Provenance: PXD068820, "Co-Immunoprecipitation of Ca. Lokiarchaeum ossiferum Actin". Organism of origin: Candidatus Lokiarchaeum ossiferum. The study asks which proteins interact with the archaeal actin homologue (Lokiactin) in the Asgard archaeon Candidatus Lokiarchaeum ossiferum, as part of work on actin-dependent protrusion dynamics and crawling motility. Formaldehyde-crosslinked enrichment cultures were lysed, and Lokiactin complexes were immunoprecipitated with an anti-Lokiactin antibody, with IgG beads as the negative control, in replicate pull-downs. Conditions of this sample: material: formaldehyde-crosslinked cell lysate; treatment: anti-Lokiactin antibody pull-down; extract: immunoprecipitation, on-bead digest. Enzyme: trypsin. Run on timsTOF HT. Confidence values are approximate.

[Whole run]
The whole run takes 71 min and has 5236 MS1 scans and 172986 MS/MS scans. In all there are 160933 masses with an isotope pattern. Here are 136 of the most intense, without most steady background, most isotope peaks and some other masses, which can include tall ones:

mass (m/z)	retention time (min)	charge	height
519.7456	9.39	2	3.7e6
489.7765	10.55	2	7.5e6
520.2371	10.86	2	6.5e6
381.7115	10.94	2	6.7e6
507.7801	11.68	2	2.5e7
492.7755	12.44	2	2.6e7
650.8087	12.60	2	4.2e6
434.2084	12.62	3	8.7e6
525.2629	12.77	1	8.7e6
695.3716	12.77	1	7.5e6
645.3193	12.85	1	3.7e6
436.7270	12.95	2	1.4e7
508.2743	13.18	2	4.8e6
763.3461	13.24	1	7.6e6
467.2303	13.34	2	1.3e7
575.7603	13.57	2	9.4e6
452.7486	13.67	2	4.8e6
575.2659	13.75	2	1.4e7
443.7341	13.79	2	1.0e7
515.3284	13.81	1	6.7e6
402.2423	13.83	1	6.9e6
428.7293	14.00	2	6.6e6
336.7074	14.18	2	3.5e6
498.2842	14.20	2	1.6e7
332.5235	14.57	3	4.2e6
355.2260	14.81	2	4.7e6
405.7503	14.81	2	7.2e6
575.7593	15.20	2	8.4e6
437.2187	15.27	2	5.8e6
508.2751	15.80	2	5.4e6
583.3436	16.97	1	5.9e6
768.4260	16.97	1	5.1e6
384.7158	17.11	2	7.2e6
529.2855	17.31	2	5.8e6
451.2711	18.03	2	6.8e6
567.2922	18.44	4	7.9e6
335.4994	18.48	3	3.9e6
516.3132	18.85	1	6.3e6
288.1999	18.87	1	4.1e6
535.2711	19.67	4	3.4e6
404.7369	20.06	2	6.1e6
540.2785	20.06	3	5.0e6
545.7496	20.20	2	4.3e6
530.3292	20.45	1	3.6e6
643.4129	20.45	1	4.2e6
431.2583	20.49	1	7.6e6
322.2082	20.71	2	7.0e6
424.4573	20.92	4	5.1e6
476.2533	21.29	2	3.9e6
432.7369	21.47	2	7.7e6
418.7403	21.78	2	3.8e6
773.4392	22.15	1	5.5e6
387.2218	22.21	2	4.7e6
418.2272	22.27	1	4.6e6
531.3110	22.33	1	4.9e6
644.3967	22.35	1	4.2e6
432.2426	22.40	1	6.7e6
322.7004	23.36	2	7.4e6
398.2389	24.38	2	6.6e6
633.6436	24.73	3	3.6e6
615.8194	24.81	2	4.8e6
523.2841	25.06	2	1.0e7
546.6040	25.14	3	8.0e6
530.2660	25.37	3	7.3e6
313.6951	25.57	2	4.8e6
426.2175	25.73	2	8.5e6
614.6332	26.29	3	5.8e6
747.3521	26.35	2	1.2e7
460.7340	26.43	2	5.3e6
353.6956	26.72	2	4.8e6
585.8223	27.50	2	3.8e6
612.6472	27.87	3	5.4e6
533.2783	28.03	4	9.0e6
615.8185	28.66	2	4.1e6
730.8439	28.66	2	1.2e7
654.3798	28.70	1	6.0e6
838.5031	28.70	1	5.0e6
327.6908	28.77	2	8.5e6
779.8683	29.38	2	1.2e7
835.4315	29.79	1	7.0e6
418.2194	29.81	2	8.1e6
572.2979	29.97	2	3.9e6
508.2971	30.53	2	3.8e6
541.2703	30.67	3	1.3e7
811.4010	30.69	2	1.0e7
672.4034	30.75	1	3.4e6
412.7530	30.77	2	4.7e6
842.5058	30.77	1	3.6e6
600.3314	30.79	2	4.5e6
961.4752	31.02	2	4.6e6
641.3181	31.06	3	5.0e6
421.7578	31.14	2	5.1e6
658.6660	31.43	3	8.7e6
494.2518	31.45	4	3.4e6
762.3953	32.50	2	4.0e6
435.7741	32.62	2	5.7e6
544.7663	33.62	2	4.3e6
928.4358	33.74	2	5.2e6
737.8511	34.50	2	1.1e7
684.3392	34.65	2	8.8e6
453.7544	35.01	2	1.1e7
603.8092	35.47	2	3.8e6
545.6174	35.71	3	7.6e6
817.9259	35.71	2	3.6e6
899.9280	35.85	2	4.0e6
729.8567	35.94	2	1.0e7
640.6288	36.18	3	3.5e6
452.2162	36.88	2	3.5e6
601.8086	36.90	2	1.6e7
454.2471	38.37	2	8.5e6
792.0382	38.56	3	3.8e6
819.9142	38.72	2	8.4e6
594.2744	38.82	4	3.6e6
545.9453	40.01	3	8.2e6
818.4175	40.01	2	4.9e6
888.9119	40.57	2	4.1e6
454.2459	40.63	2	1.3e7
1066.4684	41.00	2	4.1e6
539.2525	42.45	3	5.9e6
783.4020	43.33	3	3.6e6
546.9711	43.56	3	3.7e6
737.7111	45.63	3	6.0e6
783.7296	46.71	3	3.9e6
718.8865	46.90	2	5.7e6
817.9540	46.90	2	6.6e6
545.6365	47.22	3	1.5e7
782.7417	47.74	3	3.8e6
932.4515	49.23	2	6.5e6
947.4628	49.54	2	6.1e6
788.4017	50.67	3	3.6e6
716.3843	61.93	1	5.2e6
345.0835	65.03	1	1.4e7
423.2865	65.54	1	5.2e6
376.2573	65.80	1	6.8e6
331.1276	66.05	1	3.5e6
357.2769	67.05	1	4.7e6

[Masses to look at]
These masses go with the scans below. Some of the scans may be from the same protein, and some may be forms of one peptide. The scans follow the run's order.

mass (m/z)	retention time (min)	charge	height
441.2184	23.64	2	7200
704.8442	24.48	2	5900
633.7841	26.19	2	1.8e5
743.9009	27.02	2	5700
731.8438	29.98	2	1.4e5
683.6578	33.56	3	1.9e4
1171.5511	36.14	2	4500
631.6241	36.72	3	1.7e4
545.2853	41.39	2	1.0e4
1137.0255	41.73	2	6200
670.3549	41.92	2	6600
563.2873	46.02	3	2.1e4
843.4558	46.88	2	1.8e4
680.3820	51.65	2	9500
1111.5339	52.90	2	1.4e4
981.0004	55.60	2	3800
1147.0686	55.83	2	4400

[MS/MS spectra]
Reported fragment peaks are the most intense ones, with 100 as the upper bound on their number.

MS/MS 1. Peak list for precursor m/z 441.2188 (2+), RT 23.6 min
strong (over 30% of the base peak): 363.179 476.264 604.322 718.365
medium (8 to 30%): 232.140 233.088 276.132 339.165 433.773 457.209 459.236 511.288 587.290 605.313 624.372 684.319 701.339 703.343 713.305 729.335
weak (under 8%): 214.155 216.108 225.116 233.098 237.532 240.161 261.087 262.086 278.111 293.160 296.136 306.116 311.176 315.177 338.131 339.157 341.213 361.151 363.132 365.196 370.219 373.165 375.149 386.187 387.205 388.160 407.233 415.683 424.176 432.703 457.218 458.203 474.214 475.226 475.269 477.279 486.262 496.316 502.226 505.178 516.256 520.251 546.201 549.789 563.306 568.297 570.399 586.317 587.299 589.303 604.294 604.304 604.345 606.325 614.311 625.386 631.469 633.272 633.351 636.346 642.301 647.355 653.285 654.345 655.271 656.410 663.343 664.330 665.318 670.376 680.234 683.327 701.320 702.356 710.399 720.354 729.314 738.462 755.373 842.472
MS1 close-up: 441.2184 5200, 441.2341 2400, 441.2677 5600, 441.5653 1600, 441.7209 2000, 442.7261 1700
Fragment assignments: 232.140 y2 +GR | 363.179 y3 +M | 476.264 y4 +L | 604.322 y5 +Q | 718.365 y6 +N | 278.111 b2 +YN | 459.236 y4-NH3 | 587.299 y5-NH3 | 701.339 y6-NH3 | 261.087 b2-NH3 | 388.160 b3-H2O | 502.226 b4-NH3 | 633.272 b5-NH3 | 432.703 prec-NH3++
Candidate peptides:
1. YNQLMGR, confident, 99%

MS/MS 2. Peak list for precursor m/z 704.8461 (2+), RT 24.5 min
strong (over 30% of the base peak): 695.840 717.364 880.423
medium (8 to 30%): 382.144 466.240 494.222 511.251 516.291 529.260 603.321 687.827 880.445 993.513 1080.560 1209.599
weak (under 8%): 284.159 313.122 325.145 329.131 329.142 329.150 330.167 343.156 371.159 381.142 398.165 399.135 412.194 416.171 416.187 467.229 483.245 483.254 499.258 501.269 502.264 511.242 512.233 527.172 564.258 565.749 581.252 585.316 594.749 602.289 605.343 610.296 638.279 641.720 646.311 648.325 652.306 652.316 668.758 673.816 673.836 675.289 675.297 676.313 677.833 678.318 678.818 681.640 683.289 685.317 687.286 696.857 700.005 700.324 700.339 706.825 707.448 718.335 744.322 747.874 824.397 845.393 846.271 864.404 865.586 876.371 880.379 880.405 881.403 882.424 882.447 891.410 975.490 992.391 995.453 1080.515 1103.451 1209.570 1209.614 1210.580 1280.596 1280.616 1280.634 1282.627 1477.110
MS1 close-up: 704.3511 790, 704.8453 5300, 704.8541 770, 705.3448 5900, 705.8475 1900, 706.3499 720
Fragment assignments: 516.291 y4 | 603.321 y5 +S | 717.364 y6 +N | 880.423 y7 +Y | 993.513 y8 +I | 1080.560 y9 +S | 1209.599 y10 +E | 1280.616 y11 +A | 329.142 b3 +QAE | 416.171 b4 +S | 529.260 b5 +I | 499.258 y4-NH3 | 585.316 y5-H2O | 700.339 y6-NH3 | 975.490 y8-H2O | 398.165 b4-H2O | 511.251 b5-H2O | 512.233 b5-NH3 | 675.297 b6-NH3 | 876.371 b8-NH3 | 501.269 a5 | 695.840 prec-H2O++ | 330.167 ESI internal
Candidate peptides:
1. QAESIYNSNQVR, confident, 99%

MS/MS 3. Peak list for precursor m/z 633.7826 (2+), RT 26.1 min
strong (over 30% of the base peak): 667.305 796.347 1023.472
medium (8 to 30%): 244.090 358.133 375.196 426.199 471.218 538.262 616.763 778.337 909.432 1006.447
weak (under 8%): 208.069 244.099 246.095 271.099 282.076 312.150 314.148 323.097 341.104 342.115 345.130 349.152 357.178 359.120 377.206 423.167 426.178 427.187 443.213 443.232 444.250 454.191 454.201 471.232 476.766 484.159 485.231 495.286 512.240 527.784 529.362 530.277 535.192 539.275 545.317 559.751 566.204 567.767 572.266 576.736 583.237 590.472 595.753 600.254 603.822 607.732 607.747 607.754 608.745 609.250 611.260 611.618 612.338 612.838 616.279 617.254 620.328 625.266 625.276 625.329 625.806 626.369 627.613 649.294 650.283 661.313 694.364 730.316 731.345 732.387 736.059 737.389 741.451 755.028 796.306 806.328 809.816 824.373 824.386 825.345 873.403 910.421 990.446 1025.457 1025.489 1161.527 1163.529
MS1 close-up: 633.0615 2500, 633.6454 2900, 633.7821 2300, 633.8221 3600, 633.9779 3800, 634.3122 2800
Fragment assignments: 375.196 y3 +EAR | 538.262 y4 +Y | 667.305 y5 +E | 796.347 y6 +E | 909.432 y7 +I | 1023.472 y8 +N | 512.240 y8++ | 244.090 b2 +DQ | 358.133 b3 +N | 471.218 b4 +I | 600.254 b5 +E | 649.294 y5-H2O | 650.283 y5-NH3 | 778.337 y6-H2O | 1006.447 y8-NH3 | 567.767 y9-NH3++ | 341.104 b3-NH3 | 454.191 b4-NH3 | 583.237 b5-NH3 | 572.266 a5 | 625.266 prec-NH3++ | 357.178 NIE internal | 485.231 QNIE internal
Candidate peptides:
1. DQNIEEYEAR, confident, 99%

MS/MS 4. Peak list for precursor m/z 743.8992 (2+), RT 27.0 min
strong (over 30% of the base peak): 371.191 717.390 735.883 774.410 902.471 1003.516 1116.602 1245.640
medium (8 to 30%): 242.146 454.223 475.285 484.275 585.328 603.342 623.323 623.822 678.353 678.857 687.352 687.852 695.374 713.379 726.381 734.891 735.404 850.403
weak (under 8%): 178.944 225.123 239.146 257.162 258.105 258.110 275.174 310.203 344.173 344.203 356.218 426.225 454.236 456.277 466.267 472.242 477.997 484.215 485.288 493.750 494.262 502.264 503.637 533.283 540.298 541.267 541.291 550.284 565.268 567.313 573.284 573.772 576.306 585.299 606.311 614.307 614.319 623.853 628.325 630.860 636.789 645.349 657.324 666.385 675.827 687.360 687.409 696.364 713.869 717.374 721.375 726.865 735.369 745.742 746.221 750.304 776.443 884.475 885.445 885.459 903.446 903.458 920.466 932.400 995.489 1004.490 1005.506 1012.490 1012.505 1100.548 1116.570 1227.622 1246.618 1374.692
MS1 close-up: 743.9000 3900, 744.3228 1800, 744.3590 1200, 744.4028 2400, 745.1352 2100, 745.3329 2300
Fragment assignments: 275.174 y2 +QK | 475.285 y4 +SL | 603.342 y5 +Q | 717.390 y6 +N | 774.410 y7 +G | 902.471 y8 +Q | 1003.516 y9 +T | 502.264 y9++ | 1116.602 y10 +L | 1245.640 y11 +E | 623.323 y11++ | 687.352 y12++ +Q | 242.146 b2 +LQ | 371.191 b3 +E | 484.275 b4 +L | 585.328 b5 +T | 713.379 b6 +Q | 1012.505 b9 +GNQ | 257.162 y2-H2O | 885.445 y8-NH3 | 493.750 y9-NH3++ | 550.284 y10-NH3++ | 1227.622 y11-H2O | 614.319 y11-H2O++ | 678.353 y12-H2O++ | 225.123 b2-NH3 | 466.267 b4-H2O | 567.313 b5-H2O | 695.374 b6-H2O | 696.364 b6-NH3 | 995.489 b9-NH3 | 456.277 a4 | 734.891 prec-H2O++ | 735.369 prec-NH3++ | 258.110 QE internal | 472.242 QELT internal | 623.822 y11++ isotope | 678.857 y12-H2O++ isotope | 687.852 y12++ isotope
Candidate peptides:
1. LQELTQGNQSLQK, confident, 99%

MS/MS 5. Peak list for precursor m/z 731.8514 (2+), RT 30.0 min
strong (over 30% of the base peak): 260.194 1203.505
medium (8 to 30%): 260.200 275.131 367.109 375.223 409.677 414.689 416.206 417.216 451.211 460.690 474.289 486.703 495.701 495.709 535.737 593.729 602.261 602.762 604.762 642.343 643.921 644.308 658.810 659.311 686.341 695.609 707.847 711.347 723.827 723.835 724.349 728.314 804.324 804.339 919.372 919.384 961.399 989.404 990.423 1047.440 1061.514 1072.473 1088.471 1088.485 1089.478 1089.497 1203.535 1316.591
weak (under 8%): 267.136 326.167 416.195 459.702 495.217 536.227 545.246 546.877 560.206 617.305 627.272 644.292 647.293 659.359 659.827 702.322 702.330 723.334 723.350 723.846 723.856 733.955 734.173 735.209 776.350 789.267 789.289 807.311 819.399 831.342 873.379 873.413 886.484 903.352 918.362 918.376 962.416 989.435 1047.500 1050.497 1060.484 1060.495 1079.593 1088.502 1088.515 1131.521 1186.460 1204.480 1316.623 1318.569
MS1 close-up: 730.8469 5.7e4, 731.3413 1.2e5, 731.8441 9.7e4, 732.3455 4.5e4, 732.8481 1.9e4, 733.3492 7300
Fragment assignments: 260.200 y2 +IK | 375.223 y3 +D | 474.289 y4 +V | 819.399 y7 +C[Carbamidomethyl]NA | 1047.500 y9 +PM | 416.206 b3 +RVC[Carbamidomethyl] | 644.308 b5 +PM | 804.324 b6 +C[Carbamidomethyl] | 918.376 b7 +N | 989.404 b8 +A | 495.217 b8++ | 1088.485 b9 +V | 1203.505 b10 +D | 602.261 b10++ | 1316.591 b11 +I | 658.810 b11++ | 642.343 y6-NH3 | 627.272 b5-NH3 | 486.703 b8-NH3++ | 535.737 b9-H2O++ | 536.227 b9-NH3++ | 1186.460 b10-NH3 | 1060.484 a9 | 723.334 prec-NH3++ | 602.762 b10++ isotope | 659.311 b11++ isotope
Candidate peptides:
1. RVC[Carbamidomethyl]PMC[Carbamidomethyl]NAVDIK, confident, 99%

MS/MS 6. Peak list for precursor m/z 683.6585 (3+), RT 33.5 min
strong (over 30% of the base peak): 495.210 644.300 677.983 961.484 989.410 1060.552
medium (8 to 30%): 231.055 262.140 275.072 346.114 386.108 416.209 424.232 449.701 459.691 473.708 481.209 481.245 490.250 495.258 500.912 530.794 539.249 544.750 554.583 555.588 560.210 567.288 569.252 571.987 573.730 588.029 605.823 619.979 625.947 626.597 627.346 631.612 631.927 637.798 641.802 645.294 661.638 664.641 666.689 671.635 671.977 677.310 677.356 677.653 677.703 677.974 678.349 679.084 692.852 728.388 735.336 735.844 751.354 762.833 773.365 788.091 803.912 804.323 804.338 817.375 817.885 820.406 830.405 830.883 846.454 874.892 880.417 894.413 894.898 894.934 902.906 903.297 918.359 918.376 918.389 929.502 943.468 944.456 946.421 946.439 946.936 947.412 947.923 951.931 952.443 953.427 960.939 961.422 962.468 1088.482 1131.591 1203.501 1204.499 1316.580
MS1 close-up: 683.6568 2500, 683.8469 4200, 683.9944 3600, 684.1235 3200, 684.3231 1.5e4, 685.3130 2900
Against scan 5, the neutral mass is about 586.27 Da heavier. Recurring here: scan 5's b5, b6, b7, b8, b8++, b9, b10 and b11. Shifted by that mass, divided by the ion's charge: that scan's b11++ to 951.931 (b16++ here), y2 to 846.454 (y7 here), y3 to 961.484 (y8 here), y4 to 1060.552 (y9 here).
Fragment assignments: 262.140 y2 +DK | 490.250 y4 +VE | 846.454 y7 +IKD | 961.484 y8 +D | 481.245 y8++ | 1060.552 y9 +V | 1131.591 y10 +A | 817.375 y14++ | 946.936 y16++ +VC[Carbamidomethyl] | 416.209 b3 +RVC[Carbamidomethyl] | 644.300 b5 +PM | 804.338 b6 +C[Carbamidomethyl] | 918.376 b7 +N | 459.691 b7++ | 989.410 b8 +A | 495.210 b8++ | 1088.482 b9 +V | 544.750 b9++ | 1203.501 b10 +D | 1316.580 b11 +I | 894.413 b15++ | 951.931 b16++ +D | 943.468 y8-H2O | 944.456 y8-NH3 | 961.422 a8 | 677.653 prec-H2O+++ | 677.983 prec-NH3+++ | 1204.499 b10 isotope
Candidate peptides:
1. RVC[Carbamidomethyl]PMC[Carbamidomethyl]NAVDIKDVEDK, confident, 99%

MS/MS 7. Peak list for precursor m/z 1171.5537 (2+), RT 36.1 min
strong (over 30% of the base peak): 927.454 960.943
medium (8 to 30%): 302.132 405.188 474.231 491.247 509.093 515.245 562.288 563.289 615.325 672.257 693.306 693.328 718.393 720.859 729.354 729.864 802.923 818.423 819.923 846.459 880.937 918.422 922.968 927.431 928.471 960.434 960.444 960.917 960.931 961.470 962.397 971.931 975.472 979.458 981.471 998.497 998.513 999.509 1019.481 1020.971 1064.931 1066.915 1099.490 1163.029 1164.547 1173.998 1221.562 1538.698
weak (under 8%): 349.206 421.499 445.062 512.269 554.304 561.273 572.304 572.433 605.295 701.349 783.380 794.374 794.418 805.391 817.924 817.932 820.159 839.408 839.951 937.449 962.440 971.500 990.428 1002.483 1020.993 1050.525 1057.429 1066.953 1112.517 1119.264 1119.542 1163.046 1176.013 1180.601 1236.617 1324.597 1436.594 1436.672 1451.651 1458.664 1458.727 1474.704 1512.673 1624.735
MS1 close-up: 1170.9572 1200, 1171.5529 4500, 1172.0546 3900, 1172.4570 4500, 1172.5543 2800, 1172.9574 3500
Fragment assignments: 491.247 y4 | 562.288 y5 +A | 693.328 y6 +M | 794.374 y7 +T | 979.458 y9 +AN | 1221.562 y11 +NQ | 1624.735 y15 | 605.295 b5 | 962.440 y9-NH3 | 701.349 b6-NH3 | 1002.483 b9-H2O | 1163.029 prec-NH3++
Candidate peptides:
1. AYIEQLSSQTNQANTMANTEK, probable, 90%

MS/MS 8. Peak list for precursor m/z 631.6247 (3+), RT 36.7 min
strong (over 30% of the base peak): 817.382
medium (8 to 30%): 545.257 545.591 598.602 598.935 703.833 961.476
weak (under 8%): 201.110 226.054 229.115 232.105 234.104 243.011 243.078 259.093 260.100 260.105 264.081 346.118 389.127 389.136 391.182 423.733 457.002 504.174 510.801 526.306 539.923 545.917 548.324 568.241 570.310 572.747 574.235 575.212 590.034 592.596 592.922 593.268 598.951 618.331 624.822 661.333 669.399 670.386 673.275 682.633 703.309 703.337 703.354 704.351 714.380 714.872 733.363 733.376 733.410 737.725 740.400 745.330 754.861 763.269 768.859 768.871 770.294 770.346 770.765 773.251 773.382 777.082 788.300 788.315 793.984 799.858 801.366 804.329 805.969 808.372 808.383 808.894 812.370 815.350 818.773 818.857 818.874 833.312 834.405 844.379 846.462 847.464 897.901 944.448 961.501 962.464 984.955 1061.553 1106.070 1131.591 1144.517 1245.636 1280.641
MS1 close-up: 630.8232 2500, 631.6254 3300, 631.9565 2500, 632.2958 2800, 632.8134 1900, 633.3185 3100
Against scan 6, the neutral mass is about 156.10 Da lighter. The peaks in common include that scan's y7, y8, y10 and y14++. Shifted by that mass: that scan's b3 to 260.105 (b2 here), b8 to 833.312 (b7 here).
Fragment assignments: 391.182 y3 +EDK | 733.376 y6 +KDV | 846.462 y7 +I | 423.733 y7++ | 961.476 y8 +D | 1131.591 y10 +AV | 1245.636 y11 +N | 703.337 y12++ +C[Carbamidomethyl] | 768.859 y13++ +M | 817.382 y14++ +P | 545.257 y14+++ | 598.602 y15+++ +C[Carbamidomethyl] | 260.105 b2 +VC[Carbamidomethyl] | 833.312 b7 | 944.448 y8-NH3 | 808.372 y14-H2O++ | 346.118 C[Carbamidomethyl]NA internal | 545.591 y14+++ isotope | 598.935 y15+++ isotope
Candidate peptides:
1. VC[Carbamidomethyl]PMC[Carbamidomethyl]NAVDIKDVEDK, confident, 99%

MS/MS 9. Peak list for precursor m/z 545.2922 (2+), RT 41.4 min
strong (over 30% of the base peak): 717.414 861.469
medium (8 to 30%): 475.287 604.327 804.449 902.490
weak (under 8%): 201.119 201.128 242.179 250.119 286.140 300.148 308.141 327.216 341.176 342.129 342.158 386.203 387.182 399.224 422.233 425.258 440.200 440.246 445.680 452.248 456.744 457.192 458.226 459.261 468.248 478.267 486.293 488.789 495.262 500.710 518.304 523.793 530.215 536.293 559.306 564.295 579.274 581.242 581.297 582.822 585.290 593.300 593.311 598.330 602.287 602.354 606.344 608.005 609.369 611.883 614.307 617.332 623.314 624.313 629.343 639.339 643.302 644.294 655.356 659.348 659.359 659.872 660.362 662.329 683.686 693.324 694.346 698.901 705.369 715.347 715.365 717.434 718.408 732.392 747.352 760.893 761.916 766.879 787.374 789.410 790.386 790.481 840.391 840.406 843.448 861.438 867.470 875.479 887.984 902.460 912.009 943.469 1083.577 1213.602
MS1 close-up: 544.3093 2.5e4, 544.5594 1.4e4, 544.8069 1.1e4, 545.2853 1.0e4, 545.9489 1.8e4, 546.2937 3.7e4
Fragment assignments: 475.287 y4 | 604.327 y5 +E | 717.414 y6 +L | 804.449 y7 +S | 861.469 y8 +G | 286.140 b3 +DLG | 943.469 b9 | 422.233 y8-H2O++ | 468.248 b5-H2O | 536.293 prec-H2O++ | 458.226 LESQ internal
Candidate peptides:
1. DLGSLESQLK, confident, 99%

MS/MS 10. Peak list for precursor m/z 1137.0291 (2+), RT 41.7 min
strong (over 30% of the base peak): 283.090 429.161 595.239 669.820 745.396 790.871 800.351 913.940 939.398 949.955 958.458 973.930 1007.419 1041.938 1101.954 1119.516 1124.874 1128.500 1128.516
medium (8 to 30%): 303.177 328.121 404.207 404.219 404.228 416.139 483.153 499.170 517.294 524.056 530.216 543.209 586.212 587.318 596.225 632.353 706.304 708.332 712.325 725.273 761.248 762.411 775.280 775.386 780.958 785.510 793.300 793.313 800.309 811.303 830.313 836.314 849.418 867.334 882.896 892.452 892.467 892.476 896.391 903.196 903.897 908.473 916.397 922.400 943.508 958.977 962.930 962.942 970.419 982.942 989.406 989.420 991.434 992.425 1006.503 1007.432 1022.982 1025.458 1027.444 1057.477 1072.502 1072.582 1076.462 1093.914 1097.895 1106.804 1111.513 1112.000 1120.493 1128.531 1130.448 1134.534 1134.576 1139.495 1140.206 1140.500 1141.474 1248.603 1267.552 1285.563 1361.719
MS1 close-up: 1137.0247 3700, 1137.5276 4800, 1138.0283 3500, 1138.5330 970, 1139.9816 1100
Fragment assignments: 303.177 y2 +QR | 404.228 y3 +T | 745.396 y6 +NNL | 892.467 y7 +F | 1006.503 y8 +N | 1134.576 y9 +Q | 1248.603 y10 +N | 1361.719 y11 +L | 775.386 y13++ +ST | 913.940 y15++ +NY | 1072.502 y18++ +TES | 811.303 b7 | 1025.458 b9 +TL | 1139.495 b10 +N | 1267.552 b11 +Q | 429.161 b4-H2O | 543.209 b5-H2O | 793.300 b7-H2O | 1007.432 b9-H2O | 1128.516 prec-NH3++
Candidate peptides:
1. ETESNYSTLNQNFNNLTQR, confident, 99%

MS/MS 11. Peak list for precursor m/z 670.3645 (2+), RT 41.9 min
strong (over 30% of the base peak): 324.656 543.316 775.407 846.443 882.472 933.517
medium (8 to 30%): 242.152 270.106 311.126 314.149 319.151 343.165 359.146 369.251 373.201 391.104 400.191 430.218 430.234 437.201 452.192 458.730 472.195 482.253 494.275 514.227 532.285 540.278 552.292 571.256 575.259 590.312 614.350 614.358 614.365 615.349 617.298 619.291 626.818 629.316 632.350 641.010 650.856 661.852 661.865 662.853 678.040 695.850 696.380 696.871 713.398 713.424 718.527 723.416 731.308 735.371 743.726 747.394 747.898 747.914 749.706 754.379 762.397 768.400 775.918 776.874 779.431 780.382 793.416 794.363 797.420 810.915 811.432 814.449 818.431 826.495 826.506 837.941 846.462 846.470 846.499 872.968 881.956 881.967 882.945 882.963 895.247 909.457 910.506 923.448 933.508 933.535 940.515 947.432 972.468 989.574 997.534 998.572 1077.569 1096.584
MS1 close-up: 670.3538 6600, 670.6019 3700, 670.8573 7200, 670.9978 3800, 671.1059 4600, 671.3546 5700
Fragment assignments: 430.234 y4 | 543.316 y5 +I | 614.350 y6 +A | 713.424 y7 +V | 826.506 y8 +L | 343.165 b3 +DLN | 400.191 b4 +G | 514.227 b5 +N | 797.420 b8 +LVA | 910.506 b9 +I | 780.382 b8-NH3 | 661.852 prec-NH3++
Candidate peptides:
1. DLNGNLVAIGPEK, probable, 90%

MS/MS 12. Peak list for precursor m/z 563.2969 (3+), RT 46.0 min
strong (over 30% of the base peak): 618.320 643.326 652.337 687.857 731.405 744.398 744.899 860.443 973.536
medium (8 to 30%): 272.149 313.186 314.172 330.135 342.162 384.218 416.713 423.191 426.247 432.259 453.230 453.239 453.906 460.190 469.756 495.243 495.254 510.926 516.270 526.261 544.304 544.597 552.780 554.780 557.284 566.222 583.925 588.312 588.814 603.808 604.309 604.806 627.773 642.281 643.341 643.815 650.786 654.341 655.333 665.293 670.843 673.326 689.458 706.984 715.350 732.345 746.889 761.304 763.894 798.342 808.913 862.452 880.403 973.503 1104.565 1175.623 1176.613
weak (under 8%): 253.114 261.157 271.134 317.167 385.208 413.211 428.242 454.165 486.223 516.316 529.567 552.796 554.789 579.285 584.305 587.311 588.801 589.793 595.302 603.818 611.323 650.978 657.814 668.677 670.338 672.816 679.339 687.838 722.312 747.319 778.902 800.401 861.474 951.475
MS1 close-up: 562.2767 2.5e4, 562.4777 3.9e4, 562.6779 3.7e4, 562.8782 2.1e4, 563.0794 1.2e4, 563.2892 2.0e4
Fragment assignments: 432.259 y3 +ERK | 618.320 y5 +GE | 731.405 y6 +L | 860.443 y7 +E | 973.536 y8 +I | 1104.565 y9 +M | 552.796 y9++ | 1175.623 y10 +A | 588.312 y10++ | 652.337 y11++ +Q | 687.857 y12++ +A | 744.398 y13++ +L | 808.913 y14++ +E | 314.172 b3 +AEL | 385.208 b4 +A | 584.305 b6 +QA | 715.350 b7 +M | 272.149 y4-H2O++ | 643.326 y11-H2O++ | 643.815 y11-NH3++ | 679.339 y12-NH3++ | 800.401 y14-NH3++ | 495.254 b5-H2O | 557.284 prec-H2O+++ | 313.186 LAQ internal | 588.814 y10++ isotope | 744.899 y13++ isotope
Candidate peptides:
1. AELAQAMIELGEERK, confident, 99%

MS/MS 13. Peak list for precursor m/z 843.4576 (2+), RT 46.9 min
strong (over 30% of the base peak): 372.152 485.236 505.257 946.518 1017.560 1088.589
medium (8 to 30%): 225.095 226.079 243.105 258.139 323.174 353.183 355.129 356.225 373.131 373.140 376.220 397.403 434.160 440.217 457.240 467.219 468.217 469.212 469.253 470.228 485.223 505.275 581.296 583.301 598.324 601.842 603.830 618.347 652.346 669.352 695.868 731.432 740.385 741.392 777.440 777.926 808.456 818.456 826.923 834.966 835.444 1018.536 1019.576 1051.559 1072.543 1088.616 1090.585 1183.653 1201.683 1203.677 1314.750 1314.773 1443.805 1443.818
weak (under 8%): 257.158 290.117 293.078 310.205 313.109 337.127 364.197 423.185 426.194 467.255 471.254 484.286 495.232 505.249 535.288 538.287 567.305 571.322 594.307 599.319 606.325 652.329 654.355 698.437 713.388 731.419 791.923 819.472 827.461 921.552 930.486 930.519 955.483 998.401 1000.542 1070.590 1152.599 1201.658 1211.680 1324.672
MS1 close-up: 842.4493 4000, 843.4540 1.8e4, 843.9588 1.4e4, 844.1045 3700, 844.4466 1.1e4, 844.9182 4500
Fragment assignments: 376.220 y3 +TQK | 505.257 y4 +E | 618.347 y5 +I | 731.432 y6 +L | 818.456 y7 +S | 946.518 y8 +Q | 1017.560 y9 +A | 1088.589 y10 +A | 1201.683 y11 +L | 1314.773 y12 +L | 1443.805 y13 +E | 243.105 b2 +NQ | 372.152 b3 +E | 485.236 b4 +L | 598.324 b5 +L | 669.352 b6 +A | 740.385 b7 +A | 955.483 b9 +QS | 1000.542 y9-NH3 | 1070.590 y10-H2O | 1183.653 y11-H2O | 713.388 y13-H2O++ | 777.440 y14-H2O++ | 777.926 y14-NH3++ | 225.095 b2-H2O | 226.079 b2-NH3 | 355.129 b3-NH3 | 467.219 b4-H2O | 468.217 b4-NH3 | 581.296 b5-NH3 | 652.329 b6-NH3 | 1051.559 b10-NH3 | 457.240 a4
Candidate peptides:
1. NQELLAAQSLIETQK, confident, 99%

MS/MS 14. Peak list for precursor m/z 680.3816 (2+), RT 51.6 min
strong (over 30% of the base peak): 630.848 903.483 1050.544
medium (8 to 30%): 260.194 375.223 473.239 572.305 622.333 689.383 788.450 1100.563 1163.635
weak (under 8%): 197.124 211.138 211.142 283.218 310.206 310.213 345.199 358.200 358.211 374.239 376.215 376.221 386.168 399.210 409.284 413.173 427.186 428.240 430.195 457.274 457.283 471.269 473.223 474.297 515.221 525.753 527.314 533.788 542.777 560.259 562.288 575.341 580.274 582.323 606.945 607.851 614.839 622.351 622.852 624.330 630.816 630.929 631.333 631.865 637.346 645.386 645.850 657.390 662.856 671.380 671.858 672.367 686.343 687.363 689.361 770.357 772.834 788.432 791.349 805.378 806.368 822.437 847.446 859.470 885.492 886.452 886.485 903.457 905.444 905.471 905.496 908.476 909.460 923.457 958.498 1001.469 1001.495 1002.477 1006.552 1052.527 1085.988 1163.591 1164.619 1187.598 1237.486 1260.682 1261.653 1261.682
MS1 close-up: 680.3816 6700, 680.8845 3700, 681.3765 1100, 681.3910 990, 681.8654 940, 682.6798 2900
Fragment assignments: 260.194 y2 +LK | 375.223 y3 +D | 474.297 y4 +V | 575.341 y5 +T | 689.383 y6 +N | 345.199 y6++ | 788.450 y7 +V | 903.483 y8 +D | 1050.544 y9 +F | 1163.635 y10 +I | 582.323 y10++ | 1260.682 y11 +P | 630.848 y11++ | 310.213 b3 +VPI | 457.283 b4 +F | 572.305 b5 +D | 671.380 b6 +V | 886.452 b8 +NT | 1100.563 b10 +VD | 358.200 y3-NH3 | 457.274 y4-NH3 | 672.367 y6-NH3 | 622.333 y11-NH3++ | 671.858 prec-NH3++ | 358.211 PIF internal | 430.195 DVNT internal | 473.239 PIFD internal | 1261.682 y11 isotope
Candidate peptides:
1. VPIFDVNTVDLK, confident, 99%

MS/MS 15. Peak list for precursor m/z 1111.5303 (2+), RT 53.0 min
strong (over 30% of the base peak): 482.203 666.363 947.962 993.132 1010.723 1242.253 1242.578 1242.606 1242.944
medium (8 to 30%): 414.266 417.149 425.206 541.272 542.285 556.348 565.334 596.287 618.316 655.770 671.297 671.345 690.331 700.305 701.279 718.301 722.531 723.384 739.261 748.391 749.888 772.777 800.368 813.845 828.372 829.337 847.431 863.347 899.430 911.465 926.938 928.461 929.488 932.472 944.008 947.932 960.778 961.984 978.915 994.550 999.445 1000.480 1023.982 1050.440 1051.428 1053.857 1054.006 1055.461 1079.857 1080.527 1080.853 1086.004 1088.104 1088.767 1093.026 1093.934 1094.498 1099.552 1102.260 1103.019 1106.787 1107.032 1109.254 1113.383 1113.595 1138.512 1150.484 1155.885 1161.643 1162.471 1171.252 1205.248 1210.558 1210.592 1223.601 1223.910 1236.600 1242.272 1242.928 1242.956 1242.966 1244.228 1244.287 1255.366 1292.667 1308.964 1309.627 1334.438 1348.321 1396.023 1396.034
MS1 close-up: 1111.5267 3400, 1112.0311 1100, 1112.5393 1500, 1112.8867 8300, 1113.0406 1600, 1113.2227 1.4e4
Fragment assignments: no assignments
Candidate peptides: no confident match

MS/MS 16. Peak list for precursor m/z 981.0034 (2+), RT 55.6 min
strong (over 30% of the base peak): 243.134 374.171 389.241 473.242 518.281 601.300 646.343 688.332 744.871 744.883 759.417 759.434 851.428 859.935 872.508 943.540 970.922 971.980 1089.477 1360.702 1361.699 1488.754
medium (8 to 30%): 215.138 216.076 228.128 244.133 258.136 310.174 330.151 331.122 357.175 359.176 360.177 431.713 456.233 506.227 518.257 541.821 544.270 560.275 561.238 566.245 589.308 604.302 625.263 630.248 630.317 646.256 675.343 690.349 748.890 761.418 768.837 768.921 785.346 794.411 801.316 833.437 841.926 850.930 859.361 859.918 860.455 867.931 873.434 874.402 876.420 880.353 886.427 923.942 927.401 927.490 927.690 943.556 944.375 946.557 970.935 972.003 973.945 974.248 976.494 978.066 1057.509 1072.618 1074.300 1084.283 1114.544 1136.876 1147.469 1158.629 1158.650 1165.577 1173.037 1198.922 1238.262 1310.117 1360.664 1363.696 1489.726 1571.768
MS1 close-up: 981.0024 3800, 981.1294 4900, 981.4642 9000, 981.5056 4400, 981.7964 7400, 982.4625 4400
Fragment assignments: 389.241 y3 +LEK | 518.281 y4 +E | 646.343 y5 +Q | 759.417 y6 +I | 872.508 y7 +I | 943.540 y8 +A | 1158.629 y10 +SQ | 1360.702 y12 +SD | 1488.754 y13 +Q | 744.883 y13++ | 794.411 y14++ +V | 859.935 y15++ +M | 243.134 b2 +EI | 374.171 b3 +M | 473.242 b4 +V | 601.300 b5 +Q | 688.332 b6 +S | 1089.477 b10 | 850.930 y15-H2O++ | 851.428 y15-NH3++ | 785.346 b7-H2O | 215.138 a2 | 972.003 prec-H2O++ | 331.122 QSD internal | 359.176 MVQ internal | 1361.699 y12 isotope
Candidate peptides:
1. EIMVQSDSQAIIQELEK, confident, 98%

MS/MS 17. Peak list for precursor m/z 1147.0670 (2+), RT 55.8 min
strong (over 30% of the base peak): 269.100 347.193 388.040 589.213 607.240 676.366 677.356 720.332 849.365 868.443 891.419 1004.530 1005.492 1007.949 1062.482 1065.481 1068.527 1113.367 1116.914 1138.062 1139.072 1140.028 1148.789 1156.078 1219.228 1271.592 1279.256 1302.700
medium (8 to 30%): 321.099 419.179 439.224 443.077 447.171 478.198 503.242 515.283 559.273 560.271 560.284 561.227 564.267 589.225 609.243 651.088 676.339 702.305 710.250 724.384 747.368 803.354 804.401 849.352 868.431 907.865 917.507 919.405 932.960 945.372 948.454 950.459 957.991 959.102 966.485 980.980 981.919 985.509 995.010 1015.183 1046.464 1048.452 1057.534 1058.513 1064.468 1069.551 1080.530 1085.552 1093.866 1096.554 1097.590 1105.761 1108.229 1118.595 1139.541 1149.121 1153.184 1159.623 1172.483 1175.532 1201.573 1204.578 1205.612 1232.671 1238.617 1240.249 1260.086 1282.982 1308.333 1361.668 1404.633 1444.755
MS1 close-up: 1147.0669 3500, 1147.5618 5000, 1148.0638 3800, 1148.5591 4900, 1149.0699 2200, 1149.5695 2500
Fragment assignments: 347.193 y3 +AEK | 676.339 y6 +DTI | 804.401 y7 +Q | 917.507 y8 +L | 1004.530 y9 +S | 1444.755 y13 | 478.198 b5 | 607.240 b6 +E | 720.332 b7 +I | 849.365 b8 +E | 1062.482 b10 +NV | 589.225 b6-H2O | 702.305 b7-H2O | 1271.592 b12-H2O | 1138.062 prec-H2O++
Candidate peptides:
1. SAMSTEIENVNLSLQDTIAEK, confident, 99%

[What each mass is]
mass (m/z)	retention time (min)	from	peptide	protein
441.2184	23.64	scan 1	YNQLMGR	Chromosome partition protein Smc (A0ABY6HUP1)
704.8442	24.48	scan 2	QAESIYNSNQVR	Chromosome partition protein Smc (A0ABY6HUP1)
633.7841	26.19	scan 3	DQNIEEYEAR	Chromosome partition protein Smc (A0ABY6HYP9)
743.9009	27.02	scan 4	LQELTQGNQSLQK	Chromosome partition protein Smc (A0ABY6HUP1)
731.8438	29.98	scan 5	RVC[Carbamidomethyl]PMC[Carbamidomethyl]NAVDIK	Chromosome partition protein Smc (A0ABY6HYP9)
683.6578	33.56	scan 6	RVC[Carbamidomethyl]PMC[Carbamidomethyl]NAVDIKDVEDK	Chromosome partition protein Smc (A0ABY6HYP9)
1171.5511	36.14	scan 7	AYIEQLSSQTNQANTMANTEK	Chromosome partition protein Smc (A0ABY6HUP1)
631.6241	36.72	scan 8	VC[Carbamidomethyl]PMC[Carbamidomethyl]NAVDIKDVEDK	Chromosome partition protein Smc (A0ABY6HYP9)
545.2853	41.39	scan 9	DLGSLESQLK	Chromosome partition protein Smc (A0ABY6HUP1)
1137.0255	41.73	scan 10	ETESNYSTLNQNFNNLTQR	Chromosome partition protein Smc (A0ABY6HUP1)
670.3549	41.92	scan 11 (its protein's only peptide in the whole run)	DLNGNLVAIGPEK	Uncharacterized protein (A0ABY6HSG6) (rests on one peptide)
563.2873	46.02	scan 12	AELAQAMIELGEERK	Chromosome partition protein Smc (A0ABY6HUP1)
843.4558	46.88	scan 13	NQELLAAQSLIETQK	Chromosome partition protein Smc (A0ABY6HUP1)
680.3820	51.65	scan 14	VPIFDVNTVDLK	Chromosome partition protein Smc (A0ABY6HUP1)
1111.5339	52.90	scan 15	unassigned	-
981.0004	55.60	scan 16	EIMVQSDSQAIIQELEK	Chromosome partition protein Smc (A0ABY6HUP1)
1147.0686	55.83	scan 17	SAMSTEIENVNLSLQDTIAEK	Chromosome partition protein Smc (A0ABY6HUP1)

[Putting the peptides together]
- Scans 1, 2, 4, 7, 9, 10, 12, 13, 14, 16 and 17: 11 peptides of Chromosome partition protein Smc (NEF87_003522, A0ABY6HUP1). These scans cover residues 77-88, 112-128, 211-220, 237-266, 288-308, 317-337, 350-374, 389-395 and 398-416 of its 534 residues.
- Scans 3, 5, 6 and 8: 4 peptides of Chromosome partition protein Smc (NEF87_004941, A0ABY6HYP9). These scans cover residues 333-342 and 362-378 of its 404 residues.